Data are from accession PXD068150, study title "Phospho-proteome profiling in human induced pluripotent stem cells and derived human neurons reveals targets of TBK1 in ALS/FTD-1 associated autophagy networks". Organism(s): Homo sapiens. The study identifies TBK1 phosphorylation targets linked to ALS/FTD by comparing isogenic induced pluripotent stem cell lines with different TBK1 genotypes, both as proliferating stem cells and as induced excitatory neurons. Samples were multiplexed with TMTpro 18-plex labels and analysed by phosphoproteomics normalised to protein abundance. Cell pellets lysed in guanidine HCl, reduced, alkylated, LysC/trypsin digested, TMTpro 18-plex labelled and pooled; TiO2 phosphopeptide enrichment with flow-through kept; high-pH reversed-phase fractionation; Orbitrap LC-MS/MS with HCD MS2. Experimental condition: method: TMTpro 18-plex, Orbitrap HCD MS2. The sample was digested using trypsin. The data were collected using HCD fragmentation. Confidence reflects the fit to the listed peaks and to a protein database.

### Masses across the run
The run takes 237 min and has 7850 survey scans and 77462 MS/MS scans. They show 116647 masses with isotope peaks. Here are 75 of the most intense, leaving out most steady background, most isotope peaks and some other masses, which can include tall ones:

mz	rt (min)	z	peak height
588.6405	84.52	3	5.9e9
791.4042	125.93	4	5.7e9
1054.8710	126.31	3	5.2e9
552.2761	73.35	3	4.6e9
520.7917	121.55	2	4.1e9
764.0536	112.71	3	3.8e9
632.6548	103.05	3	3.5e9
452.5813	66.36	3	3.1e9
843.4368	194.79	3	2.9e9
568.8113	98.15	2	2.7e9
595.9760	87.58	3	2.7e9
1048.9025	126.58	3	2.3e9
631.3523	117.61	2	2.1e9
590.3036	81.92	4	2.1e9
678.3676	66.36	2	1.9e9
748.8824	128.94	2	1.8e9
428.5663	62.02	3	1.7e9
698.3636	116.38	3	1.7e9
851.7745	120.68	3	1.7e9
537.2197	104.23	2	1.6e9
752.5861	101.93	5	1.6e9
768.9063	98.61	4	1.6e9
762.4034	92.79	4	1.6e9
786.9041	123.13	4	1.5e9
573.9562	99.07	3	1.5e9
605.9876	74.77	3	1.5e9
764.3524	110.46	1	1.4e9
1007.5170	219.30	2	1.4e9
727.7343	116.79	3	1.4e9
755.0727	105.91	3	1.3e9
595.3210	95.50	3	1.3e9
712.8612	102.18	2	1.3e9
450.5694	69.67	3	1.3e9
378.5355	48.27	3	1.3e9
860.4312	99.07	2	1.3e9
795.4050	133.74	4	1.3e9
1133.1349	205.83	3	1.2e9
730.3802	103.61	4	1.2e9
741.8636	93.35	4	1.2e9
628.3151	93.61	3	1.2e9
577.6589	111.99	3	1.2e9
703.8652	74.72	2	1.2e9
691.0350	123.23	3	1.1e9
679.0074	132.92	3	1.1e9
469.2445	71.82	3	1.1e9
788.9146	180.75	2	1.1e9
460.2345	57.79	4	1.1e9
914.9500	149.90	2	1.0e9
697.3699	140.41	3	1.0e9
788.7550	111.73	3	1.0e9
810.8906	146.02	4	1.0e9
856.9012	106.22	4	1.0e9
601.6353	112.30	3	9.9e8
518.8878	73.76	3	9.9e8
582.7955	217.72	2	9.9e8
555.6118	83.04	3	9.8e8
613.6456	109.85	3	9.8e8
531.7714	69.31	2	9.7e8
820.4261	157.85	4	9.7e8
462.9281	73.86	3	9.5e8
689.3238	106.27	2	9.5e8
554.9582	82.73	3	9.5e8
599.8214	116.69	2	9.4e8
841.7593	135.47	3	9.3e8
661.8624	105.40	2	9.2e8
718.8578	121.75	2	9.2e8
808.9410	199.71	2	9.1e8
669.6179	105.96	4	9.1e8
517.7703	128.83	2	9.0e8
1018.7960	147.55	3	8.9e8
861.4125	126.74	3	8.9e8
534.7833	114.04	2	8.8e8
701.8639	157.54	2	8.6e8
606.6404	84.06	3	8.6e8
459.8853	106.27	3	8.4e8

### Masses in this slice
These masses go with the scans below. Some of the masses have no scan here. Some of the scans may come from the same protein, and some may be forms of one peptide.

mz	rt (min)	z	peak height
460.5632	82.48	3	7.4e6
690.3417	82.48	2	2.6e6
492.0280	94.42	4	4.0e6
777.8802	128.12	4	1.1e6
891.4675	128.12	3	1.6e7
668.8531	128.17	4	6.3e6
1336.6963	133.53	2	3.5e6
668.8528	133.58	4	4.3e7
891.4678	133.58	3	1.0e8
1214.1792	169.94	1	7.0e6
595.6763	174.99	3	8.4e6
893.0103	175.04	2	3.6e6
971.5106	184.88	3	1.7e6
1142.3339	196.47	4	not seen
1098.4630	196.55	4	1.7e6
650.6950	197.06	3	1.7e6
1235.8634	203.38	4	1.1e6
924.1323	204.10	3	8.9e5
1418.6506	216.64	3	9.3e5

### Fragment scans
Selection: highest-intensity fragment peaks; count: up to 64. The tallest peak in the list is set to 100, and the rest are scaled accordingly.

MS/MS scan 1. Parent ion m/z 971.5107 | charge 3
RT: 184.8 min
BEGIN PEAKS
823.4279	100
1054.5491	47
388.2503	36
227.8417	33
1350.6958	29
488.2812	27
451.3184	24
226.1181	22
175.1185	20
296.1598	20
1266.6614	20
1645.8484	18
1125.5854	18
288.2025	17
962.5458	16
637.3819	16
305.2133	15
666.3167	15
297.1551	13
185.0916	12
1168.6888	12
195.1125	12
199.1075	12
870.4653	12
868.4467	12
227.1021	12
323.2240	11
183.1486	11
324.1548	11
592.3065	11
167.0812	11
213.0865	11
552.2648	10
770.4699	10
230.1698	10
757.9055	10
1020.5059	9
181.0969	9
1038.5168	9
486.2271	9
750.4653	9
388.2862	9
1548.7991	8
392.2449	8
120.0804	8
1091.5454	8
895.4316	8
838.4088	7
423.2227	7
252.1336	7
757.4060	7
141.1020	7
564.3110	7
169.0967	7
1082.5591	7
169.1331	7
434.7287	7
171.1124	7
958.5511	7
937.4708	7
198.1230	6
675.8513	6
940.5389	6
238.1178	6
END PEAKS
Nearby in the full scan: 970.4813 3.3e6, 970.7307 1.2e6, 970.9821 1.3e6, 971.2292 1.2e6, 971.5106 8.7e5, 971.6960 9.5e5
Assignments: 175.12: y1, 288.20: y2, 488.28: y4, 870.47: y8, 1054.55: y10, 1125.59: y11, 1350.70: y13, 675.85: y13 2+, 1548.80: y15, 1645.85: y16, 823.43: y16 2+, 486.23: b1, 868.45: b5, 1266.66: b9, 666.32: b3-H2O, 770.47: b5-H3PO4, 937.47: b6-H2O, 958.55: b7-H3PO4, 1038.52: b7-H2O, 1168.69: b9-H3PO4, 141.10: internal-AP-CO, 167.08: internal-PS-H2O, 169.10: internal-AP, 171.11: internal-AV, 181.10: internal-PT-H2O, 185.09: internal-PS, 195.11: internal-PP, 198.12: internal-PQ-CO, 199.11: internal-PT, 226.12: internal-PQ, 296.16: internal-PPT, 297.16: internal-PQA, 592.31: internal-PPTPQA, 305.21: intact tag
Peptide: [TMTpro]-T[Phospho]PTLASTPIPPTPQAPSPAVDAEIR picked at isotope +1
Probability correct: 0.99
Other possibilities: nothing close

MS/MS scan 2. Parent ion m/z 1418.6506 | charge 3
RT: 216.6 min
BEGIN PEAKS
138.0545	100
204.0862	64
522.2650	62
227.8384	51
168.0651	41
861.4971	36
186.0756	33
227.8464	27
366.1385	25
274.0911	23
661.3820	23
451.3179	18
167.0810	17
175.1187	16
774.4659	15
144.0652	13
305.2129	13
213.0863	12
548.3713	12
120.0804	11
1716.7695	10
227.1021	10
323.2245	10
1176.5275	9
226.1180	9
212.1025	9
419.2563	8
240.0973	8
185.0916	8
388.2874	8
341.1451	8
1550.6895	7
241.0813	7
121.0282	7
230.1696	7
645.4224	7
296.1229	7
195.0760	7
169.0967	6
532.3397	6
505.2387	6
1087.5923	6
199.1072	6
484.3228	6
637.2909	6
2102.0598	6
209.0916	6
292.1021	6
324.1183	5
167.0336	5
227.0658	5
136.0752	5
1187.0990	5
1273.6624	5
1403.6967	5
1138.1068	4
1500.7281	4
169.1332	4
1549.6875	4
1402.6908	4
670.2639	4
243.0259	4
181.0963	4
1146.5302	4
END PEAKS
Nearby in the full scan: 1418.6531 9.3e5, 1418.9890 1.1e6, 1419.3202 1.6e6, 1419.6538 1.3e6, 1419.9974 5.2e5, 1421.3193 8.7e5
Assignments: 175.12: y1, 522.27: y4, 637.29: y5, 1176.53: y9, 1549.69: y12, 419.26: b1, 532.34: b2, 661.38: b3, 774.47: b4, 861.50: b5, 1087.59: b7, 1273.66: b9, 1402.69: b10, 505.24: y4-NH3, 341.15: internal-QPD, 670.26: internal-PEGEEQ, 120.08: imm(F), 136.08: imm(Y), 305.21: intact tag, 1403.70: b10 13C, 1550.69: y12 13C
Peptide: [TMTpro]-NLELSPEGEEQESLLQPDQPS[Phospho]PEFTFQYDPSYR
Probability correct: 0.70
Other possibilities: [TMTpro]-NLELSPEGEEQES[Phospho]LLQPDQPSPEFTFQYDPSYR (confidence 0.20)
The fragments leave the site open.

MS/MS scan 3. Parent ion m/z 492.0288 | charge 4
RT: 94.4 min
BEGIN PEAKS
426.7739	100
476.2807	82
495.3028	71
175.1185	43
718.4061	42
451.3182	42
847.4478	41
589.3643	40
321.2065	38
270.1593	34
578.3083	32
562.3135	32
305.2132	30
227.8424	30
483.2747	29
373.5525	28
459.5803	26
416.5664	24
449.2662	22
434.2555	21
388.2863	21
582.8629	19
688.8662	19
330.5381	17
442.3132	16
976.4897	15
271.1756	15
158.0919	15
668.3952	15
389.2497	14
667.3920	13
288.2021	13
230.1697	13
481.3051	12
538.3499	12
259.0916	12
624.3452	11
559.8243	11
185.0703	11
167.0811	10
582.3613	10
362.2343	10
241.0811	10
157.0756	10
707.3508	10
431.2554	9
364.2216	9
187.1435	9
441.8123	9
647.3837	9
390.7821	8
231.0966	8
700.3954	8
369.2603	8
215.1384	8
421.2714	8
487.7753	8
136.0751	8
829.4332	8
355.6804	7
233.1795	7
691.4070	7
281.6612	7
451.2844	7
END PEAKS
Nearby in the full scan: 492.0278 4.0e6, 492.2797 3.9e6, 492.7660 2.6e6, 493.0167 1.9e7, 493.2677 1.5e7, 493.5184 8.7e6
Assignments: 175.12: y1, 288.20: y2, 389.25: y3, 476.28: y4, 589.36: y5, 718.41: y6, 847.45: y7, 976.49: y8, 369.26: b1 2+, 426.77: b2 2+, 495.30: b3 2+, 330.54: b3 3+, 559.82: b4 2+, 373.55: b4 3+, 624.35: b5 2+, 416.57: b5 3+, 688.87: b6 2+, 459.58: b6 3+, 158.09: y1-NH3, 271.18: y2-NH3, 700.40: y6-H2O, 829.43: y7-H2O, 187.14: internal-TL-CO, 215.14: internal-TL, 231.10: internal-EE-CO, 241.08: internal-EE-H2O, 259.09: internal-EE, 305.21: intact tag
Peptide: [TMTpro]-K[TMTpro]N[Deamidated]HEEEISTLR
Probability correct: 0.99
Other possibilities: nothing close

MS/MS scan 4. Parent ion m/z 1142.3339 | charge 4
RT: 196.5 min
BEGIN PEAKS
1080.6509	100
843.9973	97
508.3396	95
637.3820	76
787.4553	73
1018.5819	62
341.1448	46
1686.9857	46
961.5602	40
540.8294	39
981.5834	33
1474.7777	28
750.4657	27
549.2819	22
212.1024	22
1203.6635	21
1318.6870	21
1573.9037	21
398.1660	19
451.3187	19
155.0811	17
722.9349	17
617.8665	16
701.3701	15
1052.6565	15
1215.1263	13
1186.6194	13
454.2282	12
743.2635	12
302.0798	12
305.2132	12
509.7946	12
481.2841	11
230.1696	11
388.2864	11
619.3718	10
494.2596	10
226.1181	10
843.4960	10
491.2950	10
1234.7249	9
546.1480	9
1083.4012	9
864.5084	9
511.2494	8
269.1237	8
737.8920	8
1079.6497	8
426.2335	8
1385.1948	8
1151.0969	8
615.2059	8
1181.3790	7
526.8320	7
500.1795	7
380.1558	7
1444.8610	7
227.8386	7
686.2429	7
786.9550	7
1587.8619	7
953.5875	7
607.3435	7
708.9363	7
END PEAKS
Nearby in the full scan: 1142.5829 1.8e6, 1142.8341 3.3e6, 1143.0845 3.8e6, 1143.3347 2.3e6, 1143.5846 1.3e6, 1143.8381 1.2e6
Assignments: 451.32: y1, 508.34: y2, 637.38: y3, 750.47: y4, 864.51: y5, 961.56: y6, 481.28: y6 2+, 1018.58: y7, 509.79: y7 2+, 1203.66: y9, 549.28: b2, 981.58: b3, 491.30: b3 2+, 1080.65: b4, 540.83: b4 2+, 1234.72: b6, 617.87: b6 2+, 1444.86: b8, 722.93: b8 2+, 1573.90: b9, 787.46: b9 2+, 1686.99: b10, 844.00: b10 2+, 619.37: y3-H2O, 1151.10: b16-H3PO4 2+, 1215.13: b18-H3PO4 2+, 1385.19: b22-H3PO4 2+, 953.59: a3, 1052.66: a4, 155.08: internal-PG, 212.10: internal-PN, 226.12: internal-AGP, 269.12: internal-GPN, 341.14: internal-DAGP, 454.23: internal-PNLE, 494.26: internal-PGPLE, 511.25: internal-PNLEG, 607.34: internal-PGPLEI, 305.21: intact tag
Peptide: [TMTpro]-EDK[TMTpro]VPGPLEIPS[Phospho]GM[Oxidation]EDAGPGADIIGVNGQGPNLEGK[TMTpro]
Probability correct: 0.99
Other possibilities: nothing close

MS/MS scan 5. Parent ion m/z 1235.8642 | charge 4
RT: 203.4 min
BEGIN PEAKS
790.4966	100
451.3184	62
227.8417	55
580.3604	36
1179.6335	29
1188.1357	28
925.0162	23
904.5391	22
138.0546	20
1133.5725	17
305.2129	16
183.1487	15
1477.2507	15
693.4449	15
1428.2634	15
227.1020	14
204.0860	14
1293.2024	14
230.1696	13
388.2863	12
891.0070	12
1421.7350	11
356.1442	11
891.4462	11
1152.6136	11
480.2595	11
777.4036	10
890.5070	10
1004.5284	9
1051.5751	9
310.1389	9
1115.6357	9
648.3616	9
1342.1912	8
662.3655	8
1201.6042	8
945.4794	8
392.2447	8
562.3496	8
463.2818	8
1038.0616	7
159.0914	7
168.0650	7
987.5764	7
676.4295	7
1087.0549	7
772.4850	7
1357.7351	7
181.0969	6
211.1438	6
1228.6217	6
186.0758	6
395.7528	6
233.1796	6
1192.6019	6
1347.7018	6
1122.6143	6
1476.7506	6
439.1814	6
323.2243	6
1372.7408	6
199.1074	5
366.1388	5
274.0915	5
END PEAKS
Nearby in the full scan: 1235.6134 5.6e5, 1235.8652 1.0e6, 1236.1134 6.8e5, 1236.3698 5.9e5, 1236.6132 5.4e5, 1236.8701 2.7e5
Assignments: 451.32: y1, 580.36: y2, 693.44: y3, 790.50: y4, 395.75: y4 2+, 904.54: y5, 1051.58: y6, 1122.61: y7, 1179.63: y8, 1421.74: y10, 945.48: y14 2+, 392.24: b1, 463.28: b2, 648.36: b4, 777.40: b5, 891.45: b6, 1004.53: b7, 1133.57: b8, 1347.70: b10, 890.51: b11 2+, 1087.05: b14 2+, 1201.60: b16 2+, 1342.19: b19 2+, 562.35: y2-H2O, 772.49: y4-H2O, 987.58: y6-CH4SO, 1115.64: y8-CH4SO, 1357.74: y10-CH4SO, 925.02: b12-H3PO4 2+, 1038.06: b14-H3PO4 2+, 1152.61: b16-H3PO4 2+, 1192.60: b16-H2O 2+, 1188.14: b17-H3PO4 2+, 1293.20: b19-H3PO4 2+, 1476.75: b21-H3PO4 2+, 183.15: internal-PL-CO, 199.11: internal-PE-CO, 211.14: internal-PL, 227.10: internal-PE, 356.14: internal-PEE, 159.09: imm(W), 305.21: intact tag, 891.01: b11 2+ 13C, 1477.25: b21-H3PO4 2+ 13C
Peptide: [TMTpro]-SAGQENLETLK[TMTpro]S[Phospho]PETQAPLWT[Phospho]PEEINQGAM[Oxidation]NPLEK[TMTpro] picked at isotope +1
Probability correct: 0.98
Other possibilities: nothing close

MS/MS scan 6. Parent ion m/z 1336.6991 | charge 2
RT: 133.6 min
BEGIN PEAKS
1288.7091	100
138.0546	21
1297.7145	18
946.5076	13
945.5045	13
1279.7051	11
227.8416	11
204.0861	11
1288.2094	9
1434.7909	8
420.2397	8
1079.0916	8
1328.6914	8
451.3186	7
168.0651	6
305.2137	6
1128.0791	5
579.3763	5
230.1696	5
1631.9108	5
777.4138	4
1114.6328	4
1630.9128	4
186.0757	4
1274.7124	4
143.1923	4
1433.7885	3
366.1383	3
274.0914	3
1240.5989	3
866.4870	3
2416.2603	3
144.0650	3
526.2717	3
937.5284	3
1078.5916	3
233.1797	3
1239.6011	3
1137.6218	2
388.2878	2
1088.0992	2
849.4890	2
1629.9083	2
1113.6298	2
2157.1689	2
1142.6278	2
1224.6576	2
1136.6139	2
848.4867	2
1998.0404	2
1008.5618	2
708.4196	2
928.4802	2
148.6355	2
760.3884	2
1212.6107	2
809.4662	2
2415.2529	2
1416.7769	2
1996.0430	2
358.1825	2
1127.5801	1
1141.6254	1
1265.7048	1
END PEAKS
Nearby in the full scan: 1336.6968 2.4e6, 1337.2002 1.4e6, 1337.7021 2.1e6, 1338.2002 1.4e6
Assignments: 451.32: y1, 579.38: y2, 708.42: y3, 809.47: y4, 866.49: y5, 937.53: y6, 1008.56: y7, 1136.61: y9, 1433.79: y12, 1629.91: y14, 420.24: b1, 1239.60: b8, 945.50: b6-H3PO4, 1141.63: b8-H3PO4, 1996.04: b18-H3PO4, 305.21: intact tag, 946.51: b6-H3PO4 13C, 1137.62: y9 13C, 1240.60: b8 13C, 1630.91: y14 13C, 1631.91: y14 13C2
Peptide: [TMTpro]-N[Deamidated]NS[Phospho]RVSPVPLSGAAAGTEQK[TMTpro]
Probability correct: 0.90
Other possibilities: nothing close

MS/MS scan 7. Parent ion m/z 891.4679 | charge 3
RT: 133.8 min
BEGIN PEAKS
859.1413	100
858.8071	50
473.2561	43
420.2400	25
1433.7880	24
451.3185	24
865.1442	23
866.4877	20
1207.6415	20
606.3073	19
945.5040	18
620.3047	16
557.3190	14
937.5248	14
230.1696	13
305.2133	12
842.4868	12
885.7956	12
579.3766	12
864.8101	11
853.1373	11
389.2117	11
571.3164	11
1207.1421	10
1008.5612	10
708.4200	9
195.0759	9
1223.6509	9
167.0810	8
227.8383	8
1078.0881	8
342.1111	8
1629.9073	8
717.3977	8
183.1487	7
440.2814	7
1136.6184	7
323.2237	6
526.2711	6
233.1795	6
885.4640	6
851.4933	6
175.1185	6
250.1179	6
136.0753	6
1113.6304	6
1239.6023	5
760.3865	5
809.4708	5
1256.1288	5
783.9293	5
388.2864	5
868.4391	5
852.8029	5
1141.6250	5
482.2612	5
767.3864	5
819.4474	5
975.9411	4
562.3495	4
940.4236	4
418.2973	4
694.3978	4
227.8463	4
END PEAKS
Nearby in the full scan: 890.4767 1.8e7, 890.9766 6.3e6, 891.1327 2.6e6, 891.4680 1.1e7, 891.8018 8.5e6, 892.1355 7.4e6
The same neutral mass as scan 6, in a different charge state and at about the same time. Recurring here: that scan's y3, y4, y5, y6, y7, y9, y12 and y14.
Assignments: 451.32: y1, 579.38: y2, 708.42: y3, 809.47: y4, 866.49: y5, 937.52: y6, 1008.56: y7, 1136.62: y9, 1223.65: y10, 1433.79: y12, 717.40: y12 2+, 1629.91: y14, 420.24: b1, 1239.60: b8, 620.30: b8 2+, 868.44: b14 2+, 562.35: y2-NH3, 1078.09: y19-H3PO4 2+, 945.50: b6-H3PO4, 473.26: b6-H3PO4 2+, 1141.63: b8-H3PO4, 571.32: b8-H3PO4 2+, 783.93: b13-H3PO4 2+, 819.45: b14-H3PO4 2+, 858.81: precursor-H3PO4 3+, 885.46: precursor-H2O 3+, 885.80: precursor-NH3 3+, 305.21: intact tag, 859.14: precursor-H3PO4 3+ 13C
Peptide: [TMTpro]-N[Deamidated]NS[Phospho]RVSPVPLSGAAAGTEQK[TMTpro]
Probability correct: 0.90
Other possibilities: nothing close

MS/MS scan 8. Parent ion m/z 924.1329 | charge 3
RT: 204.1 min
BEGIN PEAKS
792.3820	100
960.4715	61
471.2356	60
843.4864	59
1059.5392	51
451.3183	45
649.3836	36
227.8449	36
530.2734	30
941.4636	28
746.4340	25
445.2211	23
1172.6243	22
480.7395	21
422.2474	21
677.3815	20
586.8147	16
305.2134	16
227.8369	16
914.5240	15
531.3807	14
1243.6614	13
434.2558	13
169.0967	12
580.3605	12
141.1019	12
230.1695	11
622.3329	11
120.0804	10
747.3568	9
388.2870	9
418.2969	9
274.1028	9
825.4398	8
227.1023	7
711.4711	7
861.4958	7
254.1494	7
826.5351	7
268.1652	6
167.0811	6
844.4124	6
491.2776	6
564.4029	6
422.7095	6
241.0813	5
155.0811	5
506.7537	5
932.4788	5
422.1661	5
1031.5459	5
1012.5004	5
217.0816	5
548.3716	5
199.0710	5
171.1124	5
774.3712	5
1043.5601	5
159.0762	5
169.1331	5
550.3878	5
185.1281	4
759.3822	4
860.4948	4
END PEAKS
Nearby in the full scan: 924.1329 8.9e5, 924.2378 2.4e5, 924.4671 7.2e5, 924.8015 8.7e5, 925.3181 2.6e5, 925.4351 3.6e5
Assignments: 451.32: y1, 580.36: y2, 747.36: y3, 844.41: y4, 422.71: y4 2+, 941.46: y5, 471.24: y5 2+, 1012.50: y6, 506.75: y6 2+, 434.26: b1, 491.28: b2, 792.38: b4, 960.47: b6, 1059.54: b7, 1172.62: b8, 1243.66: b9, 649.38: y3-H3PO4, 746.43: y4-H3PO4, 843.49: y5-H3PO4, 422.25: y5-H3PO4 2+, 914.52: y6-H3PO4, 1043.56: y7-H3PO4, 932.48: y15-H2O 2+, 774.37: b4-H2O, 1031.55: a7, 141.10: internal-PA-CO, 159.08: internal-AS, 169.10: internal-PA, 171.11: internal-AV, 185.13: internal-LA, 199.07: internal-SE-H2O, 217.08: internal-SE, 268.17: internal-PAV, 274.10: internal-SEG, 305.21: intact tag
Peptide: [TMTpro]-EGWDPAVLASEGLEAPPS[Phospho]EK[TMTpro]
Probability correct: 0.99
Other possibilities: nothing close

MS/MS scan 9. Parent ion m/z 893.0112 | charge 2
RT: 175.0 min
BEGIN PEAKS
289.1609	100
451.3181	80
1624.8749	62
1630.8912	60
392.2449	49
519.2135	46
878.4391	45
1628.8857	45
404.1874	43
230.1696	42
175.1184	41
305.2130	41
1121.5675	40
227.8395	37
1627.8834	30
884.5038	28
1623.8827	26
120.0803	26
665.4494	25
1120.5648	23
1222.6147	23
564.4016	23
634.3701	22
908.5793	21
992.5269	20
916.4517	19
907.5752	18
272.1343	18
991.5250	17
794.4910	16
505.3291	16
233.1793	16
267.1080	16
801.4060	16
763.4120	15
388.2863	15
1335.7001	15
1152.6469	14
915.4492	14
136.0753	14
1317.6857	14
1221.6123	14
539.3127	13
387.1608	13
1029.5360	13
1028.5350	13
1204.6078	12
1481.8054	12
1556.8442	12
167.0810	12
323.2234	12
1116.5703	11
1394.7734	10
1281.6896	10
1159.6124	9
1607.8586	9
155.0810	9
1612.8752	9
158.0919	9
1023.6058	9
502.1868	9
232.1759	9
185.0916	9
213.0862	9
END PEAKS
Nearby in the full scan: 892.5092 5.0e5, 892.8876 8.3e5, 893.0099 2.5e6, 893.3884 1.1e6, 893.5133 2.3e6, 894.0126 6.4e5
Assignments: 451.32: y1, 564.40: y2, 665.45: y3, 794.49: y4, 907.58: y5, 392.24: b1, 505.33: b2, 634.37: b3, 763.41: b4, 878.44: b5, 991.53: b6, 1120.56: b7, 1221.61: b8, 305.21: intact tag, 908.58: y5 13C, 992.53: b6 13C
Peptide: [TMTpro]-SLEEDLETLK[TMTpro]
Probability correct: 0.99
Other possibilities: nothing close

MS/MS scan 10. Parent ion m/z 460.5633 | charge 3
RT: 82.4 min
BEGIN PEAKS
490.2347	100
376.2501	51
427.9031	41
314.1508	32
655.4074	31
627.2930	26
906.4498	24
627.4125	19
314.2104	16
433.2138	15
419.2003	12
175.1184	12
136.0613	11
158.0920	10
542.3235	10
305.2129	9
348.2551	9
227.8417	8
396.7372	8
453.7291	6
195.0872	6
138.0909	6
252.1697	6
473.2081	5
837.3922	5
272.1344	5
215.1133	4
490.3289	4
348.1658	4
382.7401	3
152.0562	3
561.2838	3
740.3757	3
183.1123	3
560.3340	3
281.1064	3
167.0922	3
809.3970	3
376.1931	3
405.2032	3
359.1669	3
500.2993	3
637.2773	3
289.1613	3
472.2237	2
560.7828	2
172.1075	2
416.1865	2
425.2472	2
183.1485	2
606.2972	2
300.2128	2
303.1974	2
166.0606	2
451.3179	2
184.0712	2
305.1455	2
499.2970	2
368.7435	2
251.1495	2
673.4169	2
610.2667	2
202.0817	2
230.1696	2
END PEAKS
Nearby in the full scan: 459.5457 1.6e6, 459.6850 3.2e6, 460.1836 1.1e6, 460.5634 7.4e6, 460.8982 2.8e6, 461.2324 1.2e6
Assignments: 175.12: y1, 289.16: y3, 376.19: y4, 433.21: y5, 490.23: y6, 627.29: y7, 314.15: y7 2+, 740.38: y8, 376.25: b1, 158.09: y1-NH3, 215.11: y2-NH3, 272.13: y3-NH3, 359.17: y4-NH3, 416.19: y5-NH3, 472.22: y6-H2O, 473.21: y6-NH3, 610.27: y7-NH3, 305.15: y7-H2O 2+, 809.40: y9-H3PO4, 405.20: y9-H3PO4 2+, 906.45: y10-H3PO4, 453.73: y10-H3PO4 2+, 542.32: b3-H3PO4, 655.41: b4-H3PO4, 396.74: b5-H3PO4 2+, 425.25: b6-H3PO4 2+, 348.26: a1, 427.90: precursor-H3PO4 3+, 167.09: internal-HG-CO, 184.07: internal-GGS-H2O, 195.09: internal-HG, 202.08: internal-GGS, 251.15: internal-IH, 305.21: intact tag
Peptide: [TMTpro]-APS[Phospho]IHGGSGGR
Probability correct: 0.99
Other possibilities: nothing close

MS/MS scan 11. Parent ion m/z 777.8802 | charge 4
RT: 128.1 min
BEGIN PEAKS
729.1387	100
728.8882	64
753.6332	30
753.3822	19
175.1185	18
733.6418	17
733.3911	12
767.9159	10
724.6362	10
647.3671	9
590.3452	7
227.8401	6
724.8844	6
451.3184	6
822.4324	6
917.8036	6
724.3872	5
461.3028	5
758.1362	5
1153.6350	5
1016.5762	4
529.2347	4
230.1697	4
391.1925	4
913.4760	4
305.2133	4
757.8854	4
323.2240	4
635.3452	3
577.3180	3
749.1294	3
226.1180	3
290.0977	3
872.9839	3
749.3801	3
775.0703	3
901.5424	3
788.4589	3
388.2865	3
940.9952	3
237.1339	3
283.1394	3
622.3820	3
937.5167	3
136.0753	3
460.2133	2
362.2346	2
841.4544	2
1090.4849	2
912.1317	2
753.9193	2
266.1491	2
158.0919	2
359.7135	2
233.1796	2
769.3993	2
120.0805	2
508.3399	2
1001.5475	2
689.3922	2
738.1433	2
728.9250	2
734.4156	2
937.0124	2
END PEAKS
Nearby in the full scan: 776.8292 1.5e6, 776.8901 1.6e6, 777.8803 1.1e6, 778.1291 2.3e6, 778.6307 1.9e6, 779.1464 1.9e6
Assignments: 175.12: y1, 391.19: y3, 362.23: b1, 461.30: b2, 590.35: b3, 647.37: b4, 635.35: b10 2+, 767.92: b13 2+, 872.98: b15 2+, 937.01: b16 2+, 158.09: y1-NH3, 460.21: y4-H3PO4, 753.38: precursor-H3PO4 4+, 305.21: intact tag, 753.63: precursor-H3PO4 4+ 13C, 937.52: b16 2+ 13C
Peptide: [TMTpro]-GVEGPQGSPRPPAPIQQLNRS[Phospho]S[Phospho]SER
Probability correct: 0.90
Other possibilities: [TMTpro]-GVEGPQGSPRPPAPIQQLNRS[Phospho]SS[Phospho]ER (confidence 0.05)
The fragments leave the site open.

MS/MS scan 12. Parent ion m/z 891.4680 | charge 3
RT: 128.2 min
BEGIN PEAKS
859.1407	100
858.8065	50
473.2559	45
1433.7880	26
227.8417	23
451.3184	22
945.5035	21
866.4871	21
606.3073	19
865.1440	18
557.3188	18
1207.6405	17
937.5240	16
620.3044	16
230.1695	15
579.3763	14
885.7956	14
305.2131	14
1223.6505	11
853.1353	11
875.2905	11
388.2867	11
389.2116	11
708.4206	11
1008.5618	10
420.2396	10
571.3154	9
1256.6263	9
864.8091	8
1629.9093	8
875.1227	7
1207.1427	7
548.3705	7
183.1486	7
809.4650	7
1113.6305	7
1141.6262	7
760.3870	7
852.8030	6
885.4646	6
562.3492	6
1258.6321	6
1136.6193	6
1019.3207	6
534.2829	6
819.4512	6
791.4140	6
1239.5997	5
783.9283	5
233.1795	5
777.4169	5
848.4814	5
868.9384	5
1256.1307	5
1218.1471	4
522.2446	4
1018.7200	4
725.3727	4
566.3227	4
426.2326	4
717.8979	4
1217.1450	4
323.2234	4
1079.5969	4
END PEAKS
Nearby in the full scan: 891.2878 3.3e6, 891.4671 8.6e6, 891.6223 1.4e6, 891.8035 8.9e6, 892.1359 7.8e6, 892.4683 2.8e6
The same precursor as scan 7, but 6 min earlier. The peaks in common include scan 7's y4, y5, y6, y7, y9, y10, y12 and y14.
Assignments: 451.32: y1, 579.38: y2, 708.42: y3, 809.47: y4, 866.49: y5, 937.52: y6, 1008.56: y7, 1079.60: y8, 1136.62: y9, 1223.65: y10, 1433.79: y12, 1629.91: y14, 420.24: b1, 534.28: b2, 522.24: b6 2+, 1239.60: b8, 620.30: b8 2+, 725.37: b10 2+, 562.35: y2-NH3, 848.48: y5-H2O, 945.50: b6-H3PO4, 473.26: b6-H3PO4 2+, 1141.63: b8-H3PO4, 571.32: b8-H3PO4 2+, 783.93: b13-H3PO4 2+, 819.45: b14-H3PO4 2+, 858.81: precursor-H3PO4 3+, 885.46: precursor-H2O 3+, 885.80: precursor-NH3 3+, 426.23: internal-PLSGA, 305.21: intact tag, 859.14: precursor-H3PO4 3+ 13C
Peptide: [TMTpro]-N[Deamidated]NS[Phospho]RVSPVPLSGAAAGTEQK[TMTpro]
Probability correct: 0.85
Other possibilities: none of these (confidence 0.15)

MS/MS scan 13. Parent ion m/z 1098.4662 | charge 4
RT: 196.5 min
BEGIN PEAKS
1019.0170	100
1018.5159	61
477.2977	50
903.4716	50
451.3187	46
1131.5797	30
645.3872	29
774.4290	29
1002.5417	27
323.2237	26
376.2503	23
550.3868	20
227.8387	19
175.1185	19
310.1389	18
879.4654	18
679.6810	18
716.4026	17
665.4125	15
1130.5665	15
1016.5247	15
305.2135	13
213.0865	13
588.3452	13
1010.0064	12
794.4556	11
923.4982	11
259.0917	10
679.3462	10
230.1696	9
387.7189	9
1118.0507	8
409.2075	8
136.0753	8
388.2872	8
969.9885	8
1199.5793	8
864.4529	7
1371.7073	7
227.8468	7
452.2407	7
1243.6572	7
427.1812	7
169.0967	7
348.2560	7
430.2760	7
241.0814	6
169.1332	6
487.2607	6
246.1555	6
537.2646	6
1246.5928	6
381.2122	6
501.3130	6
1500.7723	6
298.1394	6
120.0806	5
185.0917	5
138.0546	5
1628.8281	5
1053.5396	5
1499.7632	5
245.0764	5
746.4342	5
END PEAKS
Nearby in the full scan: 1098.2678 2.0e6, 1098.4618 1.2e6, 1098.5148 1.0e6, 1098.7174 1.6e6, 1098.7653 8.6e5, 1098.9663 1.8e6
Assignments: 175.12: y1, 246.16: y2, 430.28: y4, 501.31: y5, 588.35: y6, 716.40: y7, 879.47: y8, 1016.52: y9, 1130.57: y10, 1243.66: y11, 1371.71: y12, 1499.76: y13, 969.99: y17 2+, 1018.52: y18 2+, 679.35: y18 3+, 376.25: b1, 477.30: b2, 645.39: b4, 774.43: b5, 903.47: b6, 1002.54: b7, 1131.58: b8, 1010.01: y18-NH3 2+, 1199.58: y21-NH3 2+, 348.26: a1, 746.43: a5, 169.10: internal-PA, 185.09: internal-PD-CO, 213.09: internal-PD, 241.08: internal-EE-H2O, 245.08: internal-ED, 259.09: internal-EE, 298.14: internal-PAE, 310.14: internal-PPD, 409.21: internal-PPDV, 427.18: internal-PAEE, 537.26: internal-PPDVQ, 136.08: imm(Y), 305.21: intact tag, 679.68: y18 3+ 13C, 1019.02: y18 2+ 13C, 1500.77: y13 13C
Peptide: [TMTpro]-ATPAEEVEDS[Phospho]NDS[Phospho]S[Phospho]YSEPPDVQQQLNHYQSAALAR
Probability correct: 0.20
Other possibilities: [TMTpro]-ATPAEEVEDSNDS[Phospho]S[Phospho]YS[Phospho]EPPDVQQQLNHYQSAALAR (confidence 0.15); [TMTpro]-ATPAEEVEDS[Phospho]NDS[Phospho]SYS[Phospho]EPPDVQQQLNHYQSAALAR (confidence 0.15); [TMTpro]-ATPAEEVEDS[Phospho]NDSS[Phospho]YS[Phospho]EPPDVQQQLNHYQSAALAR (confidence 0.10); none of these (confidence 0.40)
The fragments leave the site open.

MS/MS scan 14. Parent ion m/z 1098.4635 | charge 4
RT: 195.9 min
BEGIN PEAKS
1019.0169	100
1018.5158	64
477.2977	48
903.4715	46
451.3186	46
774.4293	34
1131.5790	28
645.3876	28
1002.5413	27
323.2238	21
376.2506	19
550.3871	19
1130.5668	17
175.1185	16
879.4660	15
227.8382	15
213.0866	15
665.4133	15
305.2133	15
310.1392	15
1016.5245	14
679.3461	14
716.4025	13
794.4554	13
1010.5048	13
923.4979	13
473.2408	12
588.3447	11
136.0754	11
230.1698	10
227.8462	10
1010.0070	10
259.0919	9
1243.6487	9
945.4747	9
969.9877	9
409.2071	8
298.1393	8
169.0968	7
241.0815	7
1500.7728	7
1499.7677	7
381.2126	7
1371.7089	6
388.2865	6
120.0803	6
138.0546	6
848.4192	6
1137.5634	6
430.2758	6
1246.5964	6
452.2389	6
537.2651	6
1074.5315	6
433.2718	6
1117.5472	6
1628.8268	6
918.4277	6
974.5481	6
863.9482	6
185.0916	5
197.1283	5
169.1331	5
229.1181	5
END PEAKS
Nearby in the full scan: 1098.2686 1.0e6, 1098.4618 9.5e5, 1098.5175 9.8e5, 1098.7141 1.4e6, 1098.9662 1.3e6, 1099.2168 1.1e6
Assignments: 175.12: y1, 430.28: y4, 588.34: y6, 716.40: y7, 879.47: y8, 1016.52: y9, 1130.57: y10, 1243.65: y11, 1371.71: y12, 1499.77: y13, 863.95: y15 2+, 969.99: y17 2+, 1018.52: y18 2+, 679.35: y18 3+, 376.25: b1, 477.30: b2, 645.39: b4, 774.43: b5, 903.47: b6, 1002.54: b7, 1131.58: b8, 1010.01: y18-NH3 2+, 1074.53: y19-NH3 2+, 1117.55: y20-H3PO4 2+, 974.55: a7, 169.10: internal-PA, 185.09: internal-PD-CO, 213.09: internal-PD, 229.12: internal-EV, 241.08: internal-EE-H2O, 259.09: internal-EE, 298.14: internal-PAE, 310.14: internal-PPD, 409.21: internal-PPDV, 537.27: internal-PPDVQ, 136.08: imm(Y), 305.21: intact tag, 1010.50: y18-NH3 2+ 13C, 1019.02: y18 2+ 13C, 1500.77: y13 13C
Peptide: [TMTpro]-ATPAEEVEDSNDS[Phospho]S[Phospho]YS[Phospho]EPPDVQQQLNHYQSAALAR
Probability correct: 0.25
Other possibilities: [TMTpro]-ATPAEEVEDS[Phospho]NDS[Phospho]SYS[Phospho]EPPDVQQQLNHYQSAALAR (confidence 0.25); [TMTpro]-ATPAEEVEDS[Phospho]NDSS[Phospho]YS[Phospho]EPPDVQQQLNHYQSAALAR (confidence 0.20); [TMTpro]-ATPAEEVEDSNDS[Phospho]SY[Phospho]S[Phospho]EPPDVQQQLNHYQSAALAR (confidence 0.05); none of these (confidence 0.25)
The fragments leave the site open.

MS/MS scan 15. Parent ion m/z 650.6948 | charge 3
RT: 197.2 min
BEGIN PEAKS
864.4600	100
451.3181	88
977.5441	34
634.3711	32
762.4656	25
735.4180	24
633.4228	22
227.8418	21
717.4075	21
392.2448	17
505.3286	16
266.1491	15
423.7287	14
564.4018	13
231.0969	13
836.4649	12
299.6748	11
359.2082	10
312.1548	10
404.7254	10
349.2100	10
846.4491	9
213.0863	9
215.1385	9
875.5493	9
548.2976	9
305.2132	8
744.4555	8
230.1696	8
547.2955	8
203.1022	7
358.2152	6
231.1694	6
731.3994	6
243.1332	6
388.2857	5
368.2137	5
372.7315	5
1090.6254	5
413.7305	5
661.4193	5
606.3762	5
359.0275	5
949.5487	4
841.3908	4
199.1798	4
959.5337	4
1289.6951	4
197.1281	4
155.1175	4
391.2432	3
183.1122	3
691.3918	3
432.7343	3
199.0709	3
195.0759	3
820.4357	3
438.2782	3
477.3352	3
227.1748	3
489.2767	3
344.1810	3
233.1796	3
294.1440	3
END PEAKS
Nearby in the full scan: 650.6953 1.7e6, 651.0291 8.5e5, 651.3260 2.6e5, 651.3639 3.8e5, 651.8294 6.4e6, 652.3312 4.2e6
Assignments: 451.32: y1, 564.40: y2, 731.40: y3, 392.24: b1, 505.33: b2, 634.37: b3, 735.42: b4, 864.46: b5, 977.54: b6, 1090.63: b7, 633.42: y3-H3PO4, 762.47: y4-H3PO4, 875.55: y5-H3PO4, 438.28: y5-H3PO4 2+, 717.41: b4-H2O, 846.45: b5-H2O, 959.53: b6-H2O, 477.34: a2, 606.38: a3, 836.46: a5, 949.55: a6, 199.18: internal-IL-CO, 203.10: internal-ET-CO, 213.09: internal-ET-H2O, 215.14: internal-LE-CO, 227.17: internal-IL, 231.10: internal-ET, 243.13: internal-LE, 344.18: internal-LET, 305.21: intact tag
Peptide: [TMTpro]-SLETEILES[Phospho]LK[TMTpro]
Probability correct: 0.99
Other possibilities: nothing close

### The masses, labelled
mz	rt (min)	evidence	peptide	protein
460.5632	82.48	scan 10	[TMTpro]-APS[Phospho]IHGGSGGR	KRT19 (or a close relative)
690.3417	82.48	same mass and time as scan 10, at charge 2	[TMTpro]-APS[Phospho]IHGGSGGR	KRT19 (or a close relative)
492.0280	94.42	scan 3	[TMTpro]-K[TMTpro]N[Deamidated]HEEEISTLR	KRT19 (or a close relative)
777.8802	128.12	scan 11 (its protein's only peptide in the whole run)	[TMTpro]-GVEGPQGSPRPPAPIQQLNRS[Phospho]S[Phospho]SER (site uncertain)	ZNF462 (rests on one peptide)
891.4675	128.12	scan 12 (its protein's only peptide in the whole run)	[TMTpro]-N[Deamidated]NS[Phospho]RVSPVPLSGAAAGTEQK[TMTpro]	ZNF462 (rests on one peptide)
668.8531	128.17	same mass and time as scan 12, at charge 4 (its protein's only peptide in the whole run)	[TMTpro]-N[Deamidated]NS[Phospho]RVSPVPLSGAAAGTEQK[TMTpro]	ZNF462 (rests on one peptide)
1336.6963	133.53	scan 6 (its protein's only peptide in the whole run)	[TMTpro]-N[Deamidated]NS[Phospho]RVSPVPLSGAAAGTEQK[TMTpro]	ZNF462 (rests on one peptide)
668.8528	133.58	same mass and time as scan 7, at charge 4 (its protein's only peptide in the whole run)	[TMTpro]-N[Deamidated]NS[Phospho]RVSPVPLSGAAAGTEQK[TMTpro]	ZNF462 (rests on one peptide)
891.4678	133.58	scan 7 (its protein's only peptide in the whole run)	[TMTpro]-N[Deamidated]NS[Phospho]RVSPVPLSGAAAGTEQK[TMTpro]	ZNF462 (rests on one peptide)
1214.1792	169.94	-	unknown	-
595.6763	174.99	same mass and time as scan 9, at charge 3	[TMTpro]-SLEEDLETLK[TMTpro]	NES
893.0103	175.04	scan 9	[TMTpro]-SLEEDLETLK[TMTpro]	NES
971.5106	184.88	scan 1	[TMTpro]-T[Phospho]PTLASTPIPPTPQAPSPAVDAEIR picked at isotope +1	NES
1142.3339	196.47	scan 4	[TMTpro]-EDK[TMTpro]VPGPLEIPS[Phospho]GM[Oxidation]EDAGPGADIIGVNGQGPNLEGK[TMTpro]	NES
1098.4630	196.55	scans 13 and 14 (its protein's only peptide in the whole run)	[TMTpro]-ATPAEEVEDSNDS[Phospho]S[Phospho]YS[Phospho]EPPDVQQQLNHYQSAALAR (only a guess)	ZNF462, if the peptide is right (rests on one peptide)
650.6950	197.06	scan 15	[TMTpro]-SLETEILES[Phospho]LK[TMTpro]	NES
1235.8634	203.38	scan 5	[TMTpro]-SAGQENLETLK[TMTpro]S[Phospho]PETQAPLWT[Phospho]PEEINQGAM[Oxidation]NPLEK[TMTpro] picked at isotope +1	NES
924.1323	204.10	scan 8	[TMTpro]-EGWDPAVLASEGLEAPPS[Phospho]EK[TMTpro]	NES
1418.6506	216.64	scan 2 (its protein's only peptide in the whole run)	[TMTpro]-NLELSPEGEEQESLLQPDQPS[Phospho]PEFTFQYDPSYR (site uncertain)	GPRASP2 (rests on one peptide)

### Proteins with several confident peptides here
- Scans 1, 4, 5, 8, 9 and 15: 6 peptides of Nestin (NES, P48681). These scans cover residues 382-406, 578-587, 820-865, 1330-1349 and 1510-1545 of its 1621 residues.
- Scans 3 and 10: 2 peptides of Keratin, type I cytoskeletal 19 (KRT19, P08727). These scans cover residues 33-43 and 216-226 of its 400 residues.
- Scans 6, 7, 11 and 12: 2 peptides of Zinc finger protein 462 (ZNF462, Q96JM2). These scans cover residues 1159-1183 and 2167-2186 of its 2506 residues. Scans 13 and 14 may belong here too.